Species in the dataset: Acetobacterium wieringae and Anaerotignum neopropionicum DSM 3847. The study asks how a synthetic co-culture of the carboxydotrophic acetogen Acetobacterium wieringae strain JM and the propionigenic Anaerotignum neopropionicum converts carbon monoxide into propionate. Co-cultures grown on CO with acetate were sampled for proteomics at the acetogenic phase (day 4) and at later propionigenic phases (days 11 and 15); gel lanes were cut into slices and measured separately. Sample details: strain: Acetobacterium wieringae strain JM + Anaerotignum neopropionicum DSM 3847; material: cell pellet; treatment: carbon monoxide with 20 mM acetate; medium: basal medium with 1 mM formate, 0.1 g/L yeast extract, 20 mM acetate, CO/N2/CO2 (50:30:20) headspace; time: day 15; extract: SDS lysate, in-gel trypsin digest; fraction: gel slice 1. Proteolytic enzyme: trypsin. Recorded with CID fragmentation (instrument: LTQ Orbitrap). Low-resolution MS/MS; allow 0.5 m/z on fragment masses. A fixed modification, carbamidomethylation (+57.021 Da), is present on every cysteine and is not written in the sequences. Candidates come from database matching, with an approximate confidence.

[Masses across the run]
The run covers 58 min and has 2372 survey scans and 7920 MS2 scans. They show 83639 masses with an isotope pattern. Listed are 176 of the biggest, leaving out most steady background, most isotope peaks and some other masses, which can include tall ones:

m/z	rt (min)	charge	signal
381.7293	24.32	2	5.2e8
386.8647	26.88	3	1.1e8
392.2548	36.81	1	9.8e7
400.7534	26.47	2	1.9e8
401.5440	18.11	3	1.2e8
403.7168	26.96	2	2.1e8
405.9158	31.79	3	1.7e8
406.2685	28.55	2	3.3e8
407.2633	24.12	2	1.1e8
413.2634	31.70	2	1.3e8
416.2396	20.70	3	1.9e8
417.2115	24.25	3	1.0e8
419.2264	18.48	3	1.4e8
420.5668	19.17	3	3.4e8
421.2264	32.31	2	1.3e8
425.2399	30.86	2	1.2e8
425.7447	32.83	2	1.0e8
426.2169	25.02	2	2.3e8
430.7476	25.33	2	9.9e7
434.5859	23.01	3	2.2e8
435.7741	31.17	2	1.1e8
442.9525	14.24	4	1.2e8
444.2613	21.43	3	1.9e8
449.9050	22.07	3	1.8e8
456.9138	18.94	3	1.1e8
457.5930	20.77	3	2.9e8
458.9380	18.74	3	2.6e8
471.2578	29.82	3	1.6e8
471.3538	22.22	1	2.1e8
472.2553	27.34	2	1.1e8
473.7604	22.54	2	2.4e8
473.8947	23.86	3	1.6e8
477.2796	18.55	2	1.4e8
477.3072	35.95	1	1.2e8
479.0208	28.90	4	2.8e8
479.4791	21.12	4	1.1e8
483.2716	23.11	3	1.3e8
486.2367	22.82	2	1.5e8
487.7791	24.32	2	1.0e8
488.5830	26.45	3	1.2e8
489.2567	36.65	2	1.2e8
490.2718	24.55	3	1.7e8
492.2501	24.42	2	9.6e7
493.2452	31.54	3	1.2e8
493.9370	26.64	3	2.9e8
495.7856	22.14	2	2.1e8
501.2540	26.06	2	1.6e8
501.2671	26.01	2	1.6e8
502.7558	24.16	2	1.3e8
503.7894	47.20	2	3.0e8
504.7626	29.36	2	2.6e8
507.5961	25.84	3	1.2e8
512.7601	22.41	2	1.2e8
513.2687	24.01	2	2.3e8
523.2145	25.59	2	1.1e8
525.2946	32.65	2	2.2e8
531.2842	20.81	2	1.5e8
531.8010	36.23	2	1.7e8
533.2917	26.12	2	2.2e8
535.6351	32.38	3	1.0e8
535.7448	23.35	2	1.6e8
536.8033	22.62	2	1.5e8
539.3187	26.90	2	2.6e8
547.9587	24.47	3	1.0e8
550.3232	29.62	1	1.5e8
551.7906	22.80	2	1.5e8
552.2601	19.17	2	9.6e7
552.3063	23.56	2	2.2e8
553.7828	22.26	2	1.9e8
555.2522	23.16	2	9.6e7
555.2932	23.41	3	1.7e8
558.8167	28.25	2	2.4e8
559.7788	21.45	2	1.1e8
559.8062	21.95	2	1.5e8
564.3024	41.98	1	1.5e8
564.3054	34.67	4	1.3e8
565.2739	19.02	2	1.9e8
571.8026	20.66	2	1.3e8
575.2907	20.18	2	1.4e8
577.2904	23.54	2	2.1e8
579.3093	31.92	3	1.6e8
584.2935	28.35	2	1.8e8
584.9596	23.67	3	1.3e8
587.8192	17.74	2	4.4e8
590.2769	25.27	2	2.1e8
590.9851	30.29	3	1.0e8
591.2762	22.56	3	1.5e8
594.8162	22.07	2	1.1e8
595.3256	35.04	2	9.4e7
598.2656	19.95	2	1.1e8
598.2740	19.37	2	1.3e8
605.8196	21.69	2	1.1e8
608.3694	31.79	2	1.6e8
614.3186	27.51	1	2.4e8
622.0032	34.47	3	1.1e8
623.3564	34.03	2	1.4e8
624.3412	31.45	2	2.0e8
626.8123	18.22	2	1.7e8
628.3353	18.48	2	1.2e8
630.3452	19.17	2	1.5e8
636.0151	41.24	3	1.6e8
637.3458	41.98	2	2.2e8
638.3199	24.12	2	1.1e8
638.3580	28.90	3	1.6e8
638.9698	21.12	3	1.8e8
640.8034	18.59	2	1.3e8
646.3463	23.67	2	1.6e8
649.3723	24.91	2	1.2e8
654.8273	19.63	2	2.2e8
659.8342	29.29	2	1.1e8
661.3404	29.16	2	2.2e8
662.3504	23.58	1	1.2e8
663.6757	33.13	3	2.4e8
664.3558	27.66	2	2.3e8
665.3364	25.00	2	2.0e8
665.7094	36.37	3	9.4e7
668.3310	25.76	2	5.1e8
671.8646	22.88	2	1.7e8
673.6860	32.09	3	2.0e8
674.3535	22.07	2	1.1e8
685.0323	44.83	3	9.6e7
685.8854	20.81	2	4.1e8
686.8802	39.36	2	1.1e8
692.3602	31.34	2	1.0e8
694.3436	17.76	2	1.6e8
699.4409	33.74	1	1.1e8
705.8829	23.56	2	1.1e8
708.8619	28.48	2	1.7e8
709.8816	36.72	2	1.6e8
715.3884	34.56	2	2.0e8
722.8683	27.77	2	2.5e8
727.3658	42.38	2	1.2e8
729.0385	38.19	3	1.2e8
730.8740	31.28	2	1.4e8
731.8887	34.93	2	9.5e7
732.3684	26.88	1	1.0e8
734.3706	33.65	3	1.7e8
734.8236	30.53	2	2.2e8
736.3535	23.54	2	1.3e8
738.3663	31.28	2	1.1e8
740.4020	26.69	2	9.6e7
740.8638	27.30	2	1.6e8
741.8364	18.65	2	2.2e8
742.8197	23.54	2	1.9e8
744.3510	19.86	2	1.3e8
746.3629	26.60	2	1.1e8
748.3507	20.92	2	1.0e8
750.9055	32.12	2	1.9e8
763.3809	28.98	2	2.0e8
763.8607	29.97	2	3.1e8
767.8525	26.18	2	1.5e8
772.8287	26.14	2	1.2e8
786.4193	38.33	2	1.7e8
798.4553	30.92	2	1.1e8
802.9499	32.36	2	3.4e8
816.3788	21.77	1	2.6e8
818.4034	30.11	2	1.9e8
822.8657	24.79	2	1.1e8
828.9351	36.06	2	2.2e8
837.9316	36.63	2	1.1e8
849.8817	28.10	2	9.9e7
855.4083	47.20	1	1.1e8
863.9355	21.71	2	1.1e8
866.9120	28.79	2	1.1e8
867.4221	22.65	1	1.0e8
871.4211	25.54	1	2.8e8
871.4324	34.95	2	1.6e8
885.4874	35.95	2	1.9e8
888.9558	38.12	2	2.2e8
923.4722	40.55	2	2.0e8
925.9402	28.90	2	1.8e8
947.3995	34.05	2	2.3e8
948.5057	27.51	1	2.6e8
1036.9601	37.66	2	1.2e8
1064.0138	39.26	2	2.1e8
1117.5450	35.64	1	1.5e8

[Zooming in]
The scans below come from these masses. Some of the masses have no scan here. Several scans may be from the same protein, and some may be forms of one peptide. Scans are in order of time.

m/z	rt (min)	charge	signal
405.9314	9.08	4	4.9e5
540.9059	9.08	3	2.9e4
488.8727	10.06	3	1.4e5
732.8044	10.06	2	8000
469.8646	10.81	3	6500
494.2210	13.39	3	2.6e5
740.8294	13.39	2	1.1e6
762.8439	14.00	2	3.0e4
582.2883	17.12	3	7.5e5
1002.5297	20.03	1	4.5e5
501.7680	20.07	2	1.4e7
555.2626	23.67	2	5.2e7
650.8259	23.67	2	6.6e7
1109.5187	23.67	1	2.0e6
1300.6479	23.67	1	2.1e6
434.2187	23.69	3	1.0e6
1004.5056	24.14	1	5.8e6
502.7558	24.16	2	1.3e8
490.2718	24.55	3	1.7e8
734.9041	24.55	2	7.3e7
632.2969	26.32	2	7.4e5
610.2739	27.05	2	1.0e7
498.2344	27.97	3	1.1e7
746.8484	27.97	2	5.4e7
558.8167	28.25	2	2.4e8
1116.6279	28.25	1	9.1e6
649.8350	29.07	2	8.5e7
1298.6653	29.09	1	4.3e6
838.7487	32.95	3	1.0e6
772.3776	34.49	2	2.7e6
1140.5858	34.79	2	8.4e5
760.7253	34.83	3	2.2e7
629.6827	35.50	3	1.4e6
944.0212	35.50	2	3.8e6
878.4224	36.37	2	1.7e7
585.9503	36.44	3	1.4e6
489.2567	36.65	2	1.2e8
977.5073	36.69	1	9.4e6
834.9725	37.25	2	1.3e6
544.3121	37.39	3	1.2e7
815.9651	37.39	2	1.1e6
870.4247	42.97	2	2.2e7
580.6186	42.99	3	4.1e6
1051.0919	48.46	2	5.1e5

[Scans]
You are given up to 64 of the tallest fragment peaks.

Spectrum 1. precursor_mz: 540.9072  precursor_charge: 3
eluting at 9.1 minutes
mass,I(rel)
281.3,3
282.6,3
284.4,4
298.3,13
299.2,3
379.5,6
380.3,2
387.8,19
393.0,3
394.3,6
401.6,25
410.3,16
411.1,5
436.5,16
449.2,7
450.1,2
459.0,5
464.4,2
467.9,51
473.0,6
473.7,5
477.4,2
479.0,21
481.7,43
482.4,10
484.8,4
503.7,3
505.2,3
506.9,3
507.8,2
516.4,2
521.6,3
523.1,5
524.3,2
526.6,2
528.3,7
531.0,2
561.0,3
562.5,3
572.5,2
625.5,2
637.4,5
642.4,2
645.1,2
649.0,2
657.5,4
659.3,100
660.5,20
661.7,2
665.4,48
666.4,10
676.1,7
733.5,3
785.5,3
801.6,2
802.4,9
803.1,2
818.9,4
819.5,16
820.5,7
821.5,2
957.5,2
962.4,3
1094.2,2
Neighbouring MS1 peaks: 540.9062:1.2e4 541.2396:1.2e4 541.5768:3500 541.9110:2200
Putative peptide: RNPCHHCPIGCGR [secure, 99%]
Identified fragments:
449.2 → y4
562.5 → y5
659.3 → y6
819.5 → y7
410.3 → y7(2+)
479.0 → y8(2+)
528.3 → b4
665.4 → b5
802.4 → b6
962.4 → b7
481.7 → b7(2+)
401.6 → b6(2+) or y7-NH3(2+)
450.1 → y4 iso1
660.5 → y6 iso1
666.4 → b5 iso1
820.5 → y7 iso1

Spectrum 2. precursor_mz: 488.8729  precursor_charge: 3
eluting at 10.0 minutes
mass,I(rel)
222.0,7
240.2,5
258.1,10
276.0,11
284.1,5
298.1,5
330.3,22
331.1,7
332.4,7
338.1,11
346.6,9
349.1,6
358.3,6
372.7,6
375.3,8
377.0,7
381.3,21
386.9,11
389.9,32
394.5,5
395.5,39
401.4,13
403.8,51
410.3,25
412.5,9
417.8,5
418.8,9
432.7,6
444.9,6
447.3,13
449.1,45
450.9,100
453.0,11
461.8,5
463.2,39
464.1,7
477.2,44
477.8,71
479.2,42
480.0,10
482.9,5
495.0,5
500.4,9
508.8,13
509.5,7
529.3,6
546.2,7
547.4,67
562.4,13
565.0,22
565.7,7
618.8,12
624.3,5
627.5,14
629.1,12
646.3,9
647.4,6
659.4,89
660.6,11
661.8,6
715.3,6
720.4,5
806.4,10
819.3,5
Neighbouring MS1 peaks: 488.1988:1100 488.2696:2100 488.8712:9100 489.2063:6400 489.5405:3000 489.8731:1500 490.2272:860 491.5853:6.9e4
Relative to scan 1, the neutral mass is about 156.10 Da lighter. Recurring here: scan 1's y4, y5, y6, y7, y7(2+) and y8(2+). Shifted by that mass, divided by the ion's charge: scan 1's b6 to 646.3 (b5 here), b7 to 806.4 (b6 here), b7(2+) to 403.8 (b6(2+) here).
Putative peptide: NPCHHCPIGCGR [secure, 99%]
Identified fragments:
449.1 → y4
562.4 → y5
659.4 → y6
330.3 → y6(2+)
819.3 → y7
410.3 → y7(2+)
479.2 → y8(2+)
547.4 → y9(2+)
627.5 → y10(2+)
418.8 → y10(3+)
450.9 → y11(3+)
646.3 → b5
806.4 → b6
403.8 → b6(2+)
508.8 → b8(2+)

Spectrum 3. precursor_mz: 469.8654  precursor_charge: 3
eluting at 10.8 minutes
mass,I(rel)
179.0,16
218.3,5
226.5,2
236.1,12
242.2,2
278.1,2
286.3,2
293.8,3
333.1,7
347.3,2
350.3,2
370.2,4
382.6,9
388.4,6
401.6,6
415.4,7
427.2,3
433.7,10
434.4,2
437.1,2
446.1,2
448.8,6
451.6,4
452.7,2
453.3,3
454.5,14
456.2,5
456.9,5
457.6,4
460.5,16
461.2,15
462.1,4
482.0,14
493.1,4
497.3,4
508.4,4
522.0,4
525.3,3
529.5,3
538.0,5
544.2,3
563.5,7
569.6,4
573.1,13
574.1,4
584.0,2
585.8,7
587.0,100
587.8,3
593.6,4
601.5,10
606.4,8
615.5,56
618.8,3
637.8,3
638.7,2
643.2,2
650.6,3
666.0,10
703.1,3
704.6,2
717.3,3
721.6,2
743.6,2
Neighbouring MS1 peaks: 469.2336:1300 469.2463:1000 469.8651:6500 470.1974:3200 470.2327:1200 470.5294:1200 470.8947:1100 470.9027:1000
Putative peptide: RNPCHHCPIGC [secure, 98%]
Identified fragments:
179.0 → y1
236.1 → y2
482.0 → b7(2+)
587.0 → b9(2+)
615.5 → b10(2+)

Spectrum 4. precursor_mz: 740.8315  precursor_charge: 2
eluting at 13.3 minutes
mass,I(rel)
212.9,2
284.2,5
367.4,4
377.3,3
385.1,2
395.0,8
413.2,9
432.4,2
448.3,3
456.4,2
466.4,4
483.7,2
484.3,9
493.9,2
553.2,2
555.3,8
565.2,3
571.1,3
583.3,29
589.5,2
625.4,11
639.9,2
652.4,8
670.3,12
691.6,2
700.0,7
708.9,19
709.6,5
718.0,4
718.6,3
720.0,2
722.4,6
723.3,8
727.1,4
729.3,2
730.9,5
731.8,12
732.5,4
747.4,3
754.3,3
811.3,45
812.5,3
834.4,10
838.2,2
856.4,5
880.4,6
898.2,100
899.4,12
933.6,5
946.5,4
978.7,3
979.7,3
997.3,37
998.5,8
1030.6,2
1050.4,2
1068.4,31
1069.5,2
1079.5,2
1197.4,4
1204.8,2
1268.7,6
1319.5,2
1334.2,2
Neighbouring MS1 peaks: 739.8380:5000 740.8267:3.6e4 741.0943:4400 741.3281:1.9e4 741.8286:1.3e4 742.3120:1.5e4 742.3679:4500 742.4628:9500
Putative peptide: PDAEAVSGETM[+15.9949]TEK [secure, 99%]
Identified fragments:
377.3 → y3
625.4 → y5
754.3 → y6
811.3 → y7
898.2 → y8
997.3 → y9
1068.4 → y10
1268.7 → y12
284.2 → b3
413.2 → b4
484.3 → b5
583.3 → b6
670.3 → b7
856.4 → b9
880.4 → y8-H2O
1050.4 → y10-H2O
395.0 → b4-H2O
466.4 → b5-H2O
565.2 → b6-H2O
652.4 → b7-H2O
385.1 → a4
555.3 → a6
731.8 → precursor-H2O(2+)
812.5 → y7 iso1
899.4 → y8 iso1
998.5 → y9 iso1
1069.5 → y10 iso1

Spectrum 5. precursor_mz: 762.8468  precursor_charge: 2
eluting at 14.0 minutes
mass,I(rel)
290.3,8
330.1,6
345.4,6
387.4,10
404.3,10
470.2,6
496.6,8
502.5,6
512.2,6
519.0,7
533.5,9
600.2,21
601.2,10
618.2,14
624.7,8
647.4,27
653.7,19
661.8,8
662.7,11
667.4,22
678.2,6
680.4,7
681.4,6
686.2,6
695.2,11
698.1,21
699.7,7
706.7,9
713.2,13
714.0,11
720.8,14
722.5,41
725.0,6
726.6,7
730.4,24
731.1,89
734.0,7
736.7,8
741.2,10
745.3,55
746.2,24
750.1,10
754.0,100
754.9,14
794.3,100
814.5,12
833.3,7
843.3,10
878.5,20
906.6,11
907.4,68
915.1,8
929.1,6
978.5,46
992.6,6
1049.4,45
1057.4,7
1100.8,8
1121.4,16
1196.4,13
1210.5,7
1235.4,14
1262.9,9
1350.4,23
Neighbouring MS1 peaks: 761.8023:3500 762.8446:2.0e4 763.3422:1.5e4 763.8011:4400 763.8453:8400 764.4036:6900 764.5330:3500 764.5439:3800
Putative peptide: LSQM[+15.9949]AAIM[+15.9949]NENDR [secure, 99%]
Identified fragments:
404.3 → y3
647.4 → y5
794.3 → y6
907.4 → y7
978.5 → y8
1049.4 → y9
1196.4 → y10
662.7 → y11(2+)
618.2 → b6
731.1 → b7
878.5 → b8
992.6 → b9
1121.4 → b10
1235.4 → b11
1350.4 → b12
600.2 → b6-H2O
713.2 → b7-H2O
519.0 → a5
754.0 → precursor-H2O(2+)

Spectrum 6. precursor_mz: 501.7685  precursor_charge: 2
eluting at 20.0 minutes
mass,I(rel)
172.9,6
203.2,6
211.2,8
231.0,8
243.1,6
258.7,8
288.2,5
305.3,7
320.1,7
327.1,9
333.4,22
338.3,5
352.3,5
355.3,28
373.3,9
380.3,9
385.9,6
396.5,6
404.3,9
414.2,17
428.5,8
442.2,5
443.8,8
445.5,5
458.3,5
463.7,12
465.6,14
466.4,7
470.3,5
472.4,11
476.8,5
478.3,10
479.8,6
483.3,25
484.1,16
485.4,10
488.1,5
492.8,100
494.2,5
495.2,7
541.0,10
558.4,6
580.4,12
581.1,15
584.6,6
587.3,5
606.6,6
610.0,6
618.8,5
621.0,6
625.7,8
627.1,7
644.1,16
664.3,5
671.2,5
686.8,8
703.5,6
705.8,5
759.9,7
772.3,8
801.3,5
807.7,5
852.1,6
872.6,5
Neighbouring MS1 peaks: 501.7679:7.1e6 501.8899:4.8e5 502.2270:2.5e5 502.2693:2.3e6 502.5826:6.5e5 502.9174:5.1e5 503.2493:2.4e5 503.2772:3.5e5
Putative peptide: VMTIGPAGEK [probable, 95%]
Identified fragments:
333.4 → y3
404.3 → y4
558.4 → y6
671.2 → y7
772.3 → y8
231.0 → b2
483.3 → y5-H2O
203.2 → a2
492.8 → precursor-H2O(2+)

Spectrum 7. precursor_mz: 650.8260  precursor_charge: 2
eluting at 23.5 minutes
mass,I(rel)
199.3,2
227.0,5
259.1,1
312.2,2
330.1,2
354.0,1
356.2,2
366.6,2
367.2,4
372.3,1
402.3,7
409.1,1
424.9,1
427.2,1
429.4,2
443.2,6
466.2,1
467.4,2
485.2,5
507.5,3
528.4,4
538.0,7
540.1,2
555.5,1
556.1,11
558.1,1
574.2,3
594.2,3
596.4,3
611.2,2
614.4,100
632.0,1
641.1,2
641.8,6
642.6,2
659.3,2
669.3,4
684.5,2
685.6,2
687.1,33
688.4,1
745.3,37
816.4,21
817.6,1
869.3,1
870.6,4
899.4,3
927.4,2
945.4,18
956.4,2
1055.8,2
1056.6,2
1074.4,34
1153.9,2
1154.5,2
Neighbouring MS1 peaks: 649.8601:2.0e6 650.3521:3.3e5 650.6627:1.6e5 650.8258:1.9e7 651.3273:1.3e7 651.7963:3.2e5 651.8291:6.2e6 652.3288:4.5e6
Putative peptide: LLEEAMPDGPTK [secure, 99%]
Identified fragments:
402.3 → y4
614.4 → y6
745.3 → y7
816.4 → y8
945.4 → y9
1074.4 → y10
594.2 → y11(2+)
227.0 → b2
485.2 → b4
556.1 → b5
687.1 → b6
899.4 → b8
669.3 → b6-H2O
659.3 → a6
641.8 → precursor-H2O(2+)
817.6 → y8 iso1

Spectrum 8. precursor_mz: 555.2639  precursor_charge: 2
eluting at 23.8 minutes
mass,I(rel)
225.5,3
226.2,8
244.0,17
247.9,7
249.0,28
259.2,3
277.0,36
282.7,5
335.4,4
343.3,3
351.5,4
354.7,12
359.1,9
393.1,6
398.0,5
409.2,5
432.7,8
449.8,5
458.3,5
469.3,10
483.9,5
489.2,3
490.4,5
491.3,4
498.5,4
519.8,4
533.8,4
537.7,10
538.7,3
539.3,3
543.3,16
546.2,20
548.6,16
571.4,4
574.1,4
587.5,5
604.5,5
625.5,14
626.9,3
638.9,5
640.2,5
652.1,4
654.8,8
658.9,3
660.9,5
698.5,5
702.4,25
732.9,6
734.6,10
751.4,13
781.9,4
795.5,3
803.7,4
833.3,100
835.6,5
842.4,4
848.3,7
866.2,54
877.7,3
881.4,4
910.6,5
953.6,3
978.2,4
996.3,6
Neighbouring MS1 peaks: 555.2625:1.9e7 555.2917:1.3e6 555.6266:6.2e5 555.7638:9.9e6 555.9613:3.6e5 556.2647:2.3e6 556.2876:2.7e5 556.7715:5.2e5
Putative peptide: LYMDEVDPK [secure, 99%]
Identified fragments:
244.0 → y2
359.1 → y3
458.3 → y4
702.4 → y6
833.3 → y7
996.3 → y8
277.0 → b2
652.1 → b5
751.4 → b6
866.2 → b7
978.2 → y8-H2O
259.2 → b2-H2O
848.3 → b7-H2O
249.0 → a2
546.2 → precursor-H2O(2+)

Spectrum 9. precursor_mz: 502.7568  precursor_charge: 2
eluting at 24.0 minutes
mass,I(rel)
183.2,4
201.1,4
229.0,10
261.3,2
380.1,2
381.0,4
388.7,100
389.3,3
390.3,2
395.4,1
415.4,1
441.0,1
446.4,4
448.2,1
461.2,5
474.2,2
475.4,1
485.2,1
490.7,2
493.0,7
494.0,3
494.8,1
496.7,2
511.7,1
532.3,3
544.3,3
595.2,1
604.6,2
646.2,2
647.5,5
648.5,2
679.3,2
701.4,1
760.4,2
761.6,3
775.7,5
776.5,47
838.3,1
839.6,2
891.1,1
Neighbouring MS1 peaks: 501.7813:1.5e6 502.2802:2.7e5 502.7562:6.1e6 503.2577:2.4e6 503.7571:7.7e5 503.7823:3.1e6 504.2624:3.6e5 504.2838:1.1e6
Putative peptide: IDPFAAENK [secure, 99%]
Identified fragments:
461.2 → y4
532.3 → y5
679.3 → y6
776.5 → y7
388.7 → y7(2+)
446.4 → y8(2+)
229.0 → b2
544.3 → b5
201.1 → a2

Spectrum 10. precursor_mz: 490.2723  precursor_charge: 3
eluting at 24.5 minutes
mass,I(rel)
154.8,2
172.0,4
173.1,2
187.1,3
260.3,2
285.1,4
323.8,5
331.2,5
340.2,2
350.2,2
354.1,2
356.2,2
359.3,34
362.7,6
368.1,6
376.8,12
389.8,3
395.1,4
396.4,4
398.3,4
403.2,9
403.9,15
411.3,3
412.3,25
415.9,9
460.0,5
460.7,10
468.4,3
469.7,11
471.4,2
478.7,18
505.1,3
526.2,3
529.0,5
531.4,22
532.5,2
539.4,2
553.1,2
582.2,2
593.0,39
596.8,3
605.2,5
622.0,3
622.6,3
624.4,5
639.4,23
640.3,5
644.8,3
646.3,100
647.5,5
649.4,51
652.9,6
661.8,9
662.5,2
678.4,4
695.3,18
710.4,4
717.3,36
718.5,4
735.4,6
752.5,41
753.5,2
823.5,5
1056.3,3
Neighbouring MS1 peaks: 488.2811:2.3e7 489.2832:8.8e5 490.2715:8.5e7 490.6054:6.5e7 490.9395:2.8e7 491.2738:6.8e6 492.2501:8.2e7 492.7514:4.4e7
Putative peptide: GNLKPEIADAEALK [secure, 99%]
Identified fragments:
260.3 → y2
331.2 → y3
531.4 → y5
646.3 → y6
323.8 → y6(2+)
717.3 → y7
359.3 → y7(2+)
415.9 → y8(2+)
529.0 → y10(2+)
593.0 → y11(2+)
649.4 → y12(2+)
172.0 → b2
285.1 → b3
639.4 → b6
752.5 → b7
376.8 → b7(2+)
823.5 → b8
412.3 → b8(2+)
469.7 → b9(2+)
661.8 → b13(2+)
735.4 → b7-NH3
403.2 → b8-H2O(2+)
460.7 → b9-H2O(2+)
652.9 → b13-H2O(2+)
532.5 → y5 iso1
640.3 → b6 iso1
647.5 → y6 iso1
718.5 → y7 iso1
753.5 → b7 iso1

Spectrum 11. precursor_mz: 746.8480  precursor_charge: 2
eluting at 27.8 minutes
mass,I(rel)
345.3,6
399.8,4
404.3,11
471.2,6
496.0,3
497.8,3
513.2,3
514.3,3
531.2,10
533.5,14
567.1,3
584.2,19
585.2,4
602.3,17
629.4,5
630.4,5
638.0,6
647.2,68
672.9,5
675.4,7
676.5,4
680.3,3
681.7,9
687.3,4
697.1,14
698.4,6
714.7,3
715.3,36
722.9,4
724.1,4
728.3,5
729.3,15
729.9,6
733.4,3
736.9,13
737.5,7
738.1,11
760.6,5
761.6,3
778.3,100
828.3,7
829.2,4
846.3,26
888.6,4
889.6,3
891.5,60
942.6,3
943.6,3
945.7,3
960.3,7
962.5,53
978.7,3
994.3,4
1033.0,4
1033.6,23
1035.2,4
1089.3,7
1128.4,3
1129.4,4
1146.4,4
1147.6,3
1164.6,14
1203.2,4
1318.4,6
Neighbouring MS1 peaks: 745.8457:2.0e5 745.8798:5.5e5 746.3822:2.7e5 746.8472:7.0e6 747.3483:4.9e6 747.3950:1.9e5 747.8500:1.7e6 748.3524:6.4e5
Against scan 5, this peptide measures about 32.00 Da lighter. The peaks in common include that scan's y3 and y5. Moved by the same mass: that scan's b8 to 846.3, b9 to 960.3, y10 to 1164.6.
Putative peptide: LSQMAAIMNENDR [secure, 99%]
Identified fragments:
404.3 → y3
533.5 → y4
647.2 → y5
778.3 → y6
891.5 → y7
962.5 → y8
1033.6 → y9
1164.6 → y10
531.2 → b5
602.3 → b6
715.3 → b7
846.3 → b8
960.3 → b9
1146.4 → y10-H2O
513.2 → b5-H2O
514.3 → b5-NH3
584.2 → b6-H2O
698.4 → b7-NH3
828.3 → b8-H2O
687.3 → a7

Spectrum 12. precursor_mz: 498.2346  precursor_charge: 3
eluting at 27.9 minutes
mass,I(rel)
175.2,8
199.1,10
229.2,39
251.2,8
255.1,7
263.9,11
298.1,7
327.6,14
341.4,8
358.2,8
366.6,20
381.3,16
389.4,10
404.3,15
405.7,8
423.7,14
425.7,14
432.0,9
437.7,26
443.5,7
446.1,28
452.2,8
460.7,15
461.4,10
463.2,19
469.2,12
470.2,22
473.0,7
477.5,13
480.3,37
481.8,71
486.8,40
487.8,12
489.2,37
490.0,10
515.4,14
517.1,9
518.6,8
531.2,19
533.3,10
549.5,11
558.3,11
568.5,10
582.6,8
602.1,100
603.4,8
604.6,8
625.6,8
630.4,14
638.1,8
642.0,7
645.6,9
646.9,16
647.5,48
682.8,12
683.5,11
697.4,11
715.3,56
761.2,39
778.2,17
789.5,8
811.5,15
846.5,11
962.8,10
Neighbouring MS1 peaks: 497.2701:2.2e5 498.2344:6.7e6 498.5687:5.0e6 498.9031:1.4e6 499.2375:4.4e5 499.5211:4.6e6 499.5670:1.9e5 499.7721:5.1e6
The same neutral mass as scan 11, at another charge and at about the same time. The peaks in common include scan 11's b5, b7, b8, y3, y4 and y6.
Putative peptide: LSQMAAIMNENDR [secure, 99%]
Identified fragments:
175.2 → y1
404.3 → y3
533.3 → y4
778.2 → y6
446.1 → y7(2+)
481.8 → y8(2+)
517.1 → y9(2+)
582.6 → y10(2+)
646.9 → y11(2+)
531.2 → b5
715.3 → b7
358.2 → b7(2+)
846.5 → b8
423.7 → b8(2+)
480.3 → b9(2+)
602.1 → b6 or b11(2+)

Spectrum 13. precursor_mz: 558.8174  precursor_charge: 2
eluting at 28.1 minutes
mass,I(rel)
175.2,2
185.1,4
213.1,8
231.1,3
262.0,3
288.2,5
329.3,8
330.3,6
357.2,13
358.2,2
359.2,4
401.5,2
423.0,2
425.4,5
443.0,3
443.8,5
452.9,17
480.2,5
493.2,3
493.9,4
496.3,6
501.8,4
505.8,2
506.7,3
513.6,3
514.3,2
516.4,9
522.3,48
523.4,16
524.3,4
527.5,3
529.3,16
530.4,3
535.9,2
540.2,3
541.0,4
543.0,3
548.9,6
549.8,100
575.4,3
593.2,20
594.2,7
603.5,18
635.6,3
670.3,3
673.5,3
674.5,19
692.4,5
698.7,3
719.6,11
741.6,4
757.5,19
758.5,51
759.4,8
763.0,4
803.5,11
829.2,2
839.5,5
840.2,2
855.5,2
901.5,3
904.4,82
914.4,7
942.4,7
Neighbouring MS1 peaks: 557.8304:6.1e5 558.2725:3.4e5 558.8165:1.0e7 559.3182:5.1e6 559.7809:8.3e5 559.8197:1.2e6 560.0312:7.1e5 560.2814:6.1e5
Putative peptide: LVTEASDILR [secure, 99%]
Identified fragments:
175.2 → y1
288.2 → y2
516.4 → y4
603.5 → y5
674.5 → y6
803.5 → y7
904.4 → y8
452.9 → y8(2+)
213.1 → b2
514.3 → b5
496.3 → b5-H2O
185.1 → a2
549.8 → precursor-H2O(2+)

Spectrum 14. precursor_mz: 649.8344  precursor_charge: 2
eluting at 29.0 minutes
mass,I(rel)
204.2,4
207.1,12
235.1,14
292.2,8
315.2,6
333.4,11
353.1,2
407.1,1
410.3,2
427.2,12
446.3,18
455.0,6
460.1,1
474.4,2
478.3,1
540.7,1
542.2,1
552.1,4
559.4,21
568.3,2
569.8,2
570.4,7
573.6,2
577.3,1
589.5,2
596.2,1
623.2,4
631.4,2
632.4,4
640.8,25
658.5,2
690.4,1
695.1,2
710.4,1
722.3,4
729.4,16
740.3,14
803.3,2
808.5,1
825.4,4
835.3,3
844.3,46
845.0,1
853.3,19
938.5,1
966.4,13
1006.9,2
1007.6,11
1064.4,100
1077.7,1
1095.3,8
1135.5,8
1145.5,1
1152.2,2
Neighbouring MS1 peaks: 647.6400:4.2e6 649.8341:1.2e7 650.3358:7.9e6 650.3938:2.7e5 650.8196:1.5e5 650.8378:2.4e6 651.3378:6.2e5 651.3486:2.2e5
Putative peptide: YAGYDAVIIEGK [secure, 99%]
Identified fragments:
204.2 → y2
333.4 → y3
446.3 → y4
559.4 → y5
729.4 → y7
844.3 → y8
1007.6 → y9
1064.4 → y10
1135.5 → y11
568.3 → y11(2+)
235.1 → b2
292.2 → b3
455.0 → b4
570.4 → b5
740.3 → b7
853.3 → b8
966.4 → b9
1095.3 → b10
315.2 → y3-H2O
552.1 → b5-H2O
623.2 → b6-H2O
722.3 → b7-H2O
835.3 → b8-H2O
207.1 → a2
427.2 → a4
825.4 → a8
640.8 → precursor-H2O(2+)

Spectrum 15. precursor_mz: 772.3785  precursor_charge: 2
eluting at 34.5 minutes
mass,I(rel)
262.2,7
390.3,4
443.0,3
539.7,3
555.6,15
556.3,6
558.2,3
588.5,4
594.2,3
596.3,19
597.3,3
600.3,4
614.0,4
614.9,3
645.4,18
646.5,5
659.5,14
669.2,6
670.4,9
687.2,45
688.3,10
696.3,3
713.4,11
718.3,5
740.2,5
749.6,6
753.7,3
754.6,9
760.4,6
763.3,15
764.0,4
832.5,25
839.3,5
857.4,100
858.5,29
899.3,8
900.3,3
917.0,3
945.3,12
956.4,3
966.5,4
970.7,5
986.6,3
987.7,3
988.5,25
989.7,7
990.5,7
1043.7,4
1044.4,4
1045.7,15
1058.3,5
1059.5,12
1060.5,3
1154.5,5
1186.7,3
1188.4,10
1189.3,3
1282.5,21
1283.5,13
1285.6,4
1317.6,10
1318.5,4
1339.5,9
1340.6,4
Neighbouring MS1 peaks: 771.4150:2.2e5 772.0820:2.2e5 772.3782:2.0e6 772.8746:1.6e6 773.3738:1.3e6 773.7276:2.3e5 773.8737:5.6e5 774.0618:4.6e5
Against scan 7, this peptide measures about 243.11 Da heavier. Shared peaks include scan 7's b5, b6 and b8. Shifted by that mass: scan 7's y4 to 645.4 (y6 here), y6 to 857.4 (y8 here), y7 to 988.5 (y9 here), y8 to 1059.5 (y10 here), y9 to 1188.4 (y11 here).
Putative peptide: LLEEAMPDGPTKGW [secure, 99%]
Identified fragments:
262.2 → y2
390.3 → y3
645.4 → y6
760.4 → y7
857.4 → y8
988.5 → y9
1059.5 → y10
1188.4 → y11
1317.6 → y12
659.5 → y12(2+)
556.3 → b5
687.2 → b6
899.3 → b8
956.4 → b9
1154.5 → b11
1282.5 → b12
1339.5 → b13
670.4 → b13(2+)
839.3 → y8-H2O
669.2 → b6-H2O
763.3 → precursor-H2O(2+)
646.5 → y6 iso1
688.3 → b6 iso1
858.5 → y8 iso1
900.3 → b8 iso1
989.7 → y9 iso1
1060.5 → y10 iso1
1189.3 → y11 iso1
1283.5 → b12 iso1
1318.5 → y12 iso1
1340.6 → b13 iso1

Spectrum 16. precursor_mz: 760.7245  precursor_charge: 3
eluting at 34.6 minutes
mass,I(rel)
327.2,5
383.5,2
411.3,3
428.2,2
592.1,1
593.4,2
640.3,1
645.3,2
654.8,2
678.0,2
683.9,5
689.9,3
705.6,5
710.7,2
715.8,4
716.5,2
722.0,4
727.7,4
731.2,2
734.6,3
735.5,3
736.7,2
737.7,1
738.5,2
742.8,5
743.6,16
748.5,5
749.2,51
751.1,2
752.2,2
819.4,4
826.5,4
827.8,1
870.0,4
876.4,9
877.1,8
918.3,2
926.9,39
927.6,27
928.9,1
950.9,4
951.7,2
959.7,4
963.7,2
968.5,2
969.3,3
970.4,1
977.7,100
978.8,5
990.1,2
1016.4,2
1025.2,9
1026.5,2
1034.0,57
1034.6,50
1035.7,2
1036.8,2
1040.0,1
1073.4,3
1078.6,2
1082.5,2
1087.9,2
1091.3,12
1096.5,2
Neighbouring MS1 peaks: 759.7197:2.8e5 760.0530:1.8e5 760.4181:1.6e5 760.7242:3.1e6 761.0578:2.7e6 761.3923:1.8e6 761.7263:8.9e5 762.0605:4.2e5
Putative peptide: VNLTTNEVTTEDLDFELAKK [secure, 99%]
Identified fragments:
963.7 → y8
654.8 → y11(2+)
705.6 → y12(2+)
819.4 → y14(2+)
876.4 → y15(2+)
926.9 → y16(2+)
977.7 → y17(2+)
1034.0 → y18(2+)
1091.3 → y19(2+)
327.2 → b3
1073.4 → b10
715.8 → b13(2+)
1025.2 → y18-H2O(2+)

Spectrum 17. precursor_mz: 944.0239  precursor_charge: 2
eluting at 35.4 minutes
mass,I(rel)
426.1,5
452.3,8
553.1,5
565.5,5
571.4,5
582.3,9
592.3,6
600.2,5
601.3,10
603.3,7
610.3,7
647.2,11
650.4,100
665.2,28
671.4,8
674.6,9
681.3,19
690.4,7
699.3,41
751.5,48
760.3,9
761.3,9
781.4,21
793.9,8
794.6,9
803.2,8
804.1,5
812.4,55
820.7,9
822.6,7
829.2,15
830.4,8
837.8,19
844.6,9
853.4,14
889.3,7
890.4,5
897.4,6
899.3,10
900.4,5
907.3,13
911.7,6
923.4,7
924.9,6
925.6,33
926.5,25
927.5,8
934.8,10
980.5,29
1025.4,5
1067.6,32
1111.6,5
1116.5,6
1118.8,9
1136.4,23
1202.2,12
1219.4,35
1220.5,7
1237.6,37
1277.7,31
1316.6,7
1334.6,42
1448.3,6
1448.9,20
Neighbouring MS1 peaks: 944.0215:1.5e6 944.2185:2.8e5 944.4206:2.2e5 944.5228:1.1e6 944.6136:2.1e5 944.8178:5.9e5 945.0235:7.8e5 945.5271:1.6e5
Putative peptide: IVIINGPLSGTATPTGGRY [secure, 99%]
Identified fragments:
452.3 → y4
650.4 → y6
751.5 → y7
822.6 → y8
923.4 → y9
980.5 → y10
1067.6 → y11
1277.7 → y13
1334.6 → y14
1448.9 → y15
781.4 → y16(2+)
610.3 → b6
820.7 → b8
1237.6 → b13
853.4 → b18(2+)
829.2 → y17-H2O(2+)
592.3 → b6-H2O
690.4 → b7-NH3
1118.8 → b12-H2O
582.3 → a6

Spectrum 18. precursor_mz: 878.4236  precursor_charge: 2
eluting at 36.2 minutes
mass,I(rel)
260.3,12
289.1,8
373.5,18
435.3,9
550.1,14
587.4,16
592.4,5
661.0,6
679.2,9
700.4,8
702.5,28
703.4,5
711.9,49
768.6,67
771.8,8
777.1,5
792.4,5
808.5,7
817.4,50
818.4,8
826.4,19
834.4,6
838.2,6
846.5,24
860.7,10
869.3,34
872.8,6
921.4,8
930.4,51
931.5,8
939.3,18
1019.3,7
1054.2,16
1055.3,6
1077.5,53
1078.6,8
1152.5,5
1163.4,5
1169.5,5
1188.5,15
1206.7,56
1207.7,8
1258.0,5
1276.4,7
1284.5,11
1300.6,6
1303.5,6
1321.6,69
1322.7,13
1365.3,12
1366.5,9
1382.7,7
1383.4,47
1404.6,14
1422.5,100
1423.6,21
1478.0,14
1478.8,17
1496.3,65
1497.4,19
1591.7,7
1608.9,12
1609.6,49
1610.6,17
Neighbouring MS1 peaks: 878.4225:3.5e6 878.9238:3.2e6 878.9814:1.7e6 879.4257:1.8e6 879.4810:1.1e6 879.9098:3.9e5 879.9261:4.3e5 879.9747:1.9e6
Putative peptide: GYITDEM[+15.9949]LDDDVILK [secure, 99%]
Identified fragments:
260.3 → y2
373.5 → y3
587.4 → y5
702.5 → y6
817.4 → y7
930.4 → y8
1077.5 → y9
1206.7 → y10
1321.6 → y11
1422.5 → y12
711.9 → y12(2+)
768.6 → y13(2+)
435.3 → b4
550.1 → b5
679.2 → b6
826.4 → b7
939.3 → b8
1054.2 → b9
1169.5 → b10
1284.5 → b11
1383.4 → b12
1609.6 → b14
1188.5 → y10-H2O
1303.5 → y11-H2O
1404.6 → y12-H2O
808.5 → b7-H2O
921.4 → b8-H2O
1152.5 → b10-NH3
1478.8 → b13-H2O
1591.7 → b14-H2O
869.3 → precursor-H2O(2+)
703.4 → y6 iso1
818.4 → y7 iso1
931.5 → y8 iso1
1055.3 → b9 iso1
1078.6 → y9 iso1
1207.7 → y10 iso1
1322.7 → y11 iso1
1423.6 → y12 iso1
1610.6 → b14 iso1

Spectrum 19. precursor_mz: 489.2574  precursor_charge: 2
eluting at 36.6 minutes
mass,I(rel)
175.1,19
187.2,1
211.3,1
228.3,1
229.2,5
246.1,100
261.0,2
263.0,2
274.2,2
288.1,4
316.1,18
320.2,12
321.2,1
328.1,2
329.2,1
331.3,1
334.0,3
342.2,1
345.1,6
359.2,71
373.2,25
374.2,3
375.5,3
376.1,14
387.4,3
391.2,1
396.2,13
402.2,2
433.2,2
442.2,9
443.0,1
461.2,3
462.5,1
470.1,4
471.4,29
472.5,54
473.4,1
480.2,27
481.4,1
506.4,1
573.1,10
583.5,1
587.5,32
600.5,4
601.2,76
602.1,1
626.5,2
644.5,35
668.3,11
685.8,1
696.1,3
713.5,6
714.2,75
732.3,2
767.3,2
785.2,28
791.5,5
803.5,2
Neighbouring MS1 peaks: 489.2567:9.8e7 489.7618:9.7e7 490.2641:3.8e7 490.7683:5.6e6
Putative peptide: EGFGDLLAR [secure, 99%]
Identified fragments:
175.1 → y1
246.1 → y2
359.2 → y3
472.5 → y4
587.5 → y5
644.5 → y6
791.5 → y7
396.2 → y7(2+)
334.0 → b3
229.2 → y2-NH3
387.4 → y7-H2O(2+)
316.1 → b3-H2O
373.2 → b4-H2O
601.2 → b6-H2O
480.2 → precursor-H2O(2+)
374.2 → b4-H2O iso1
473.4 → y4 iso1
602.1 → b6-H2O iso1

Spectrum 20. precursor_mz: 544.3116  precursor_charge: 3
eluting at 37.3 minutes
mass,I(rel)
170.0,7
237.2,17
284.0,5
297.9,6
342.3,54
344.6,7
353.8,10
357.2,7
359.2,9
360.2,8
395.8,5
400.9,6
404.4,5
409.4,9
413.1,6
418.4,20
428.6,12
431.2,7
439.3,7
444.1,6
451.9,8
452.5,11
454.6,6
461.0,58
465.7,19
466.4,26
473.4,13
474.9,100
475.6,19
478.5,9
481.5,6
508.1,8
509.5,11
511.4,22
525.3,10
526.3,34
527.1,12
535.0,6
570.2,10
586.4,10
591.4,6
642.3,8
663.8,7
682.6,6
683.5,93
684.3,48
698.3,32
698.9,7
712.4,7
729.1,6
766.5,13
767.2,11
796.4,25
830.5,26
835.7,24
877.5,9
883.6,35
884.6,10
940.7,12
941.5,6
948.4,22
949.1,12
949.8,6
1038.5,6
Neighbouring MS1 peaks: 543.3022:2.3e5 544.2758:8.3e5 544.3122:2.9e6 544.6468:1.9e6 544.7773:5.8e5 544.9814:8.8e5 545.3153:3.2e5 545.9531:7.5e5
Putative peptide: VHKLDELLPLYYK [secure, 99%]
Identified fragments:
473.4 → y3
586.4 → y4
683.5 → y5
342.3 → y5(2+)
796.4 → y6
1038.5 → y8
698.3 → y11(2+)
766.5 → y12(2+)
237.2 → b2
478.5 → b4
835.7 → b7
418.4 → b7(2+)
474.9 → b8(2+)
409.4 → b7-H2O(2+)

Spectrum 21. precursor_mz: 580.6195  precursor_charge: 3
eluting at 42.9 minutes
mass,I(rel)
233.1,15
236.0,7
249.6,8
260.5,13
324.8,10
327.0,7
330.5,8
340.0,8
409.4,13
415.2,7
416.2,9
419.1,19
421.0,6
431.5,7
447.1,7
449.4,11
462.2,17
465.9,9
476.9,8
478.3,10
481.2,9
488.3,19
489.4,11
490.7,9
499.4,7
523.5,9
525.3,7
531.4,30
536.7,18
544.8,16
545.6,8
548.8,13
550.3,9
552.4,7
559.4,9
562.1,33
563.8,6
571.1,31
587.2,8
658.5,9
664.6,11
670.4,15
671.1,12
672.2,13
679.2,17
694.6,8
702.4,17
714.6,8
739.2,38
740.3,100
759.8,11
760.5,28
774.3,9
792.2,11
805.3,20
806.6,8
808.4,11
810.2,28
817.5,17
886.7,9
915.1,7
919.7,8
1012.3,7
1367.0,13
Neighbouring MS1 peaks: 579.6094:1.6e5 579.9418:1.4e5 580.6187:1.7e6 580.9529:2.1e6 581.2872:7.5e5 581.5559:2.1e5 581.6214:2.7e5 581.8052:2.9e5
Relative to scan 18, the neutral mass is about 16.00 Da lighter. The peaks in common include that scan's b5, b6, y6 and y7. Shifted by that mass, divided by the ion's charge: scan 18's b7 to 810.2, y13(2+) to 760.5.
Putative peptide: GYITDEMLDDDVILK [secure, 99%]
Identified fragments:
702.4 → y6
817.5 → y7
409.4 → y7(2+)
465.9 → y8(2+)
531.4 → y9(2+)
760.5 → y13(2+)
550.3 → b5
679.2 → b6
810.2 → b7
462.2 → b8(2+)

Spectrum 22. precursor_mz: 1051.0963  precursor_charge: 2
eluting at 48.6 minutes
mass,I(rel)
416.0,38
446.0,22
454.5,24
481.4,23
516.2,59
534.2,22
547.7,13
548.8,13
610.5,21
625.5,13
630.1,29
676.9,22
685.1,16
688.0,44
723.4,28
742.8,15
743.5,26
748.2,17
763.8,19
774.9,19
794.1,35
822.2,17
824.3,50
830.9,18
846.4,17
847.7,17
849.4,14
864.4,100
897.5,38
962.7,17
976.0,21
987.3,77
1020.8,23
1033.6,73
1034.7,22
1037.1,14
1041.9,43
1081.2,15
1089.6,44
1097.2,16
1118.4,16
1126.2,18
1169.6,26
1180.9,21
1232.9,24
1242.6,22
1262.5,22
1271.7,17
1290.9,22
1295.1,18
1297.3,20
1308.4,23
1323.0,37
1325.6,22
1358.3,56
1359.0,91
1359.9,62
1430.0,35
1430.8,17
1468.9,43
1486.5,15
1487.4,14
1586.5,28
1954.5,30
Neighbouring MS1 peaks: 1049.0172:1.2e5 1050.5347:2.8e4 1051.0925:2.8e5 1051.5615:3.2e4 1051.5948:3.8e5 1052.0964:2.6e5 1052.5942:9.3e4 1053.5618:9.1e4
Putative peptide: AFAIIVGAPAGIGVLM[+15.9949]SDAALK [probable, 90%]
Identified fragments:
864.4 → y8
1020.8 → y10
1359.0 → y14
1430.0 → y15
516.2 → b5
743.5 → b8
1041.9 → precursor-H2O(2+)
1359.9 → y14 iso1
1430.8 → y15 iso1

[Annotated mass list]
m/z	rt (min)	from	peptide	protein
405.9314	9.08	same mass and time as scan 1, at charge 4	RNPCHHCPIGCGR	Aldehyde ferredoxin oxidoreductase family protein (A0A5D0WVH4)
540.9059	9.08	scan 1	RNPCHHCPIGCGR	Aldehyde ferredoxin oxidoreductase family protein (A0A5D0WVH4)
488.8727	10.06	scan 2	NPCHHCPIGCGR	Aldehyde ferredoxin oxidoreductase family protein (A0A5D0WVH4)
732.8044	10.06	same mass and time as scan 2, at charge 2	NPCHHCPIGCGR	Aldehyde ferredoxin oxidoreductase family protein (A0A5D0WVH4)
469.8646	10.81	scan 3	RNPCHHCPIGC	Aldehyde ferredoxin oxidoreductase family protein (A0A5D0WVH4)
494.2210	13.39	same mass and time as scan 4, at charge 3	PDAEAVSGETM[+15.9949]TEK	Aldehyde ferredoxin oxidoreductase family protein (A0A5D0WVH4)
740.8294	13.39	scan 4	PDAEAVSGETM[+15.9949]TEK	Aldehyde ferredoxin oxidoreductase family protein (A0A5D0WVH4)
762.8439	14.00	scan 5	LSQM[+15.9949]AAIM[+15.9949]NENDR	Aldehyde ferredoxin oxidoreductase family protein (A0A5D0WVH4)
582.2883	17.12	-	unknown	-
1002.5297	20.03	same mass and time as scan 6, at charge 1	VMTIGPAGEK	Aldehyde ferredoxin oxidoreductase family protein (A0A5D0WVH4)
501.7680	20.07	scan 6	VMTIGPAGEK	Aldehyde ferredoxin oxidoreductase family protein (A0A5D0WVH4)
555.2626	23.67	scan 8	LYMDEVDPK	Aldehyde ferredoxin oxidoreductase family protein (A0A5D0WVH4)
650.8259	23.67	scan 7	LLEEAMPDGPTK	Aldehyde ferredoxin oxidoreductase family protein (A0A5D0WVH4)
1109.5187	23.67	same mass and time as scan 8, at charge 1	LYMDEVDPK	Aldehyde ferredoxin oxidoreductase family protein (A0A5D0WVH4)
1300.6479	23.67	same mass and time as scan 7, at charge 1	LLEEAMPDGPTK	Aldehyde ferredoxin oxidoreductase family protein (A0A5D0WVH4)
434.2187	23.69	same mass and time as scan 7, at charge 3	LLEEAMPDGPTK	Aldehyde ferredoxin oxidoreductase family protein (A0A5D0WVH4)
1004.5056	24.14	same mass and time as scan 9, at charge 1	IDPFAAENK	Aldehyde ferredoxin oxidoreductase family protein (A0A5D0WVH4)
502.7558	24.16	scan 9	IDPFAAENK	Aldehyde ferredoxin oxidoreductase family protein (A0A5D0WVH4)
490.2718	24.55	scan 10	GNLKPEIADAEALK	Aldehyde ferredoxin oxidoreductase family protein (A0A5D0WVH4)
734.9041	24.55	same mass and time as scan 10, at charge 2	GNLKPEIADAEALK	Aldehyde ferredoxin oxidoreductase family protein (A0A5D0WVH4)
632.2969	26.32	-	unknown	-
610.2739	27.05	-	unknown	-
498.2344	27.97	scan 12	LSQMAAIMNENDR	Aldehyde ferredoxin oxidoreductase family protein (A0A5D0WVH4)
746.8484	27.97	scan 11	LSQMAAIMNENDR	Aldehyde ferredoxin oxidoreductase family protein (A0A5D0WVH4)
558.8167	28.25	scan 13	LVTEASDILR	Aldehyde ferredoxin oxidoreductase family protein (A0A5D0WVH4)
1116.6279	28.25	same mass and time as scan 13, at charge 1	LVTEASDILR	Aldehyde ferredoxin oxidoreductase family protein (A0A5D0WVH4)
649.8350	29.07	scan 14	YAGYDAVIIEGK	Aldehyde ferredoxin oxidoreductase family protein (A0A5D0WVH4)
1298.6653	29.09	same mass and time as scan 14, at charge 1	YAGYDAVIIEGK	Aldehyde ferredoxin oxidoreductase family protein (A0A5D0WVH4)
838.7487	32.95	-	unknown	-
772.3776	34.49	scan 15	LLEEAMPDGPTKGW	Aldehyde ferredoxin oxidoreductase family protein (A0A5D0WVH4)
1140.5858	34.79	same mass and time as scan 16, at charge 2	VNLTTNEVTTEDLDFELAKK	Aldehyde ferredoxin oxidoreductase family protein (A0A5D0WVH4)
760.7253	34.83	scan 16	VNLTTNEVTTEDLDFELAKK	Aldehyde ferredoxin oxidoreductase family protein (A0A5D0WVH4)
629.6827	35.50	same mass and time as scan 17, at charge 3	IVIINGPLSGTATPTGGRY	Aldehyde ferredoxin oxidoreductase family protein (A0A5D0WVH4)
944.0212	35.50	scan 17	IVIINGPLSGTATPTGGRY	Aldehyde ferredoxin oxidoreductase family protein (A0A5D0WVH4)
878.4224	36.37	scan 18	GYITDEM[+15.9949]LDDDVILK	Aldehyde ferredoxin oxidoreductase family protein (A0A5D0WVH4)
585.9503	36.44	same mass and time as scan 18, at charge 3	GYITDEM[+15.9949]LDDDVILK	Aldehyde ferredoxin oxidoreductase family protein (A0A5D0WVH4)
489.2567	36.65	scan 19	EGFGDLLAR	Aldehyde ferredoxin oxidoreductase family protein (A0A5D0WVH4)
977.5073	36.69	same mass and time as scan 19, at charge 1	EGFGDLLAR	Aldehyde ferredoxin oxidoreductase family protein (A0A5D0WVH4)
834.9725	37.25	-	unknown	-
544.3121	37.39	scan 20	VHKLDELLPLYYK	Aldehyde ferredoxin oxidoreductase family protein (A0A5D0WVH4)
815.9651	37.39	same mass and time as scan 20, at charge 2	VHKLDELLPLYYK	Aldehyde ferredoxin oxidoreductase family protein (A0A5D0WVH4)
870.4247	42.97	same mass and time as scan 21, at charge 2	GYITDEMLDDDVILK	Aldehyde ferredoxin oxidoreductase family protein (A0A5D0WVH4)
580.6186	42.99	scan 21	GYITDEMLDDDVILK	Aldehyde ferredoxin oxidoreductase family protein (A0A5D0WVH4)
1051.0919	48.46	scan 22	AFAIIVGAPAGIGVLM[+15.9949]SDAALK	pduB

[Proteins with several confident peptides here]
- Scans 1, 2, 3, 4, 5, 6, 7, 8, 9, 10, 11, 12, 13, 14, 15, 16, 17, 18, 19, 20 and 21: 18 peptides of Aldehyde ferredoxin oxidoreductase family protein (FXB42_01365, A0A5D0WVH4, Acetobacterium wieringae). These scans cover residues 11-30, 41-77, 104-115, 141-150, 158-180, 203-216, 265-278, 283-295, 360-374, 392-400 and 552-578 of its 599 residues.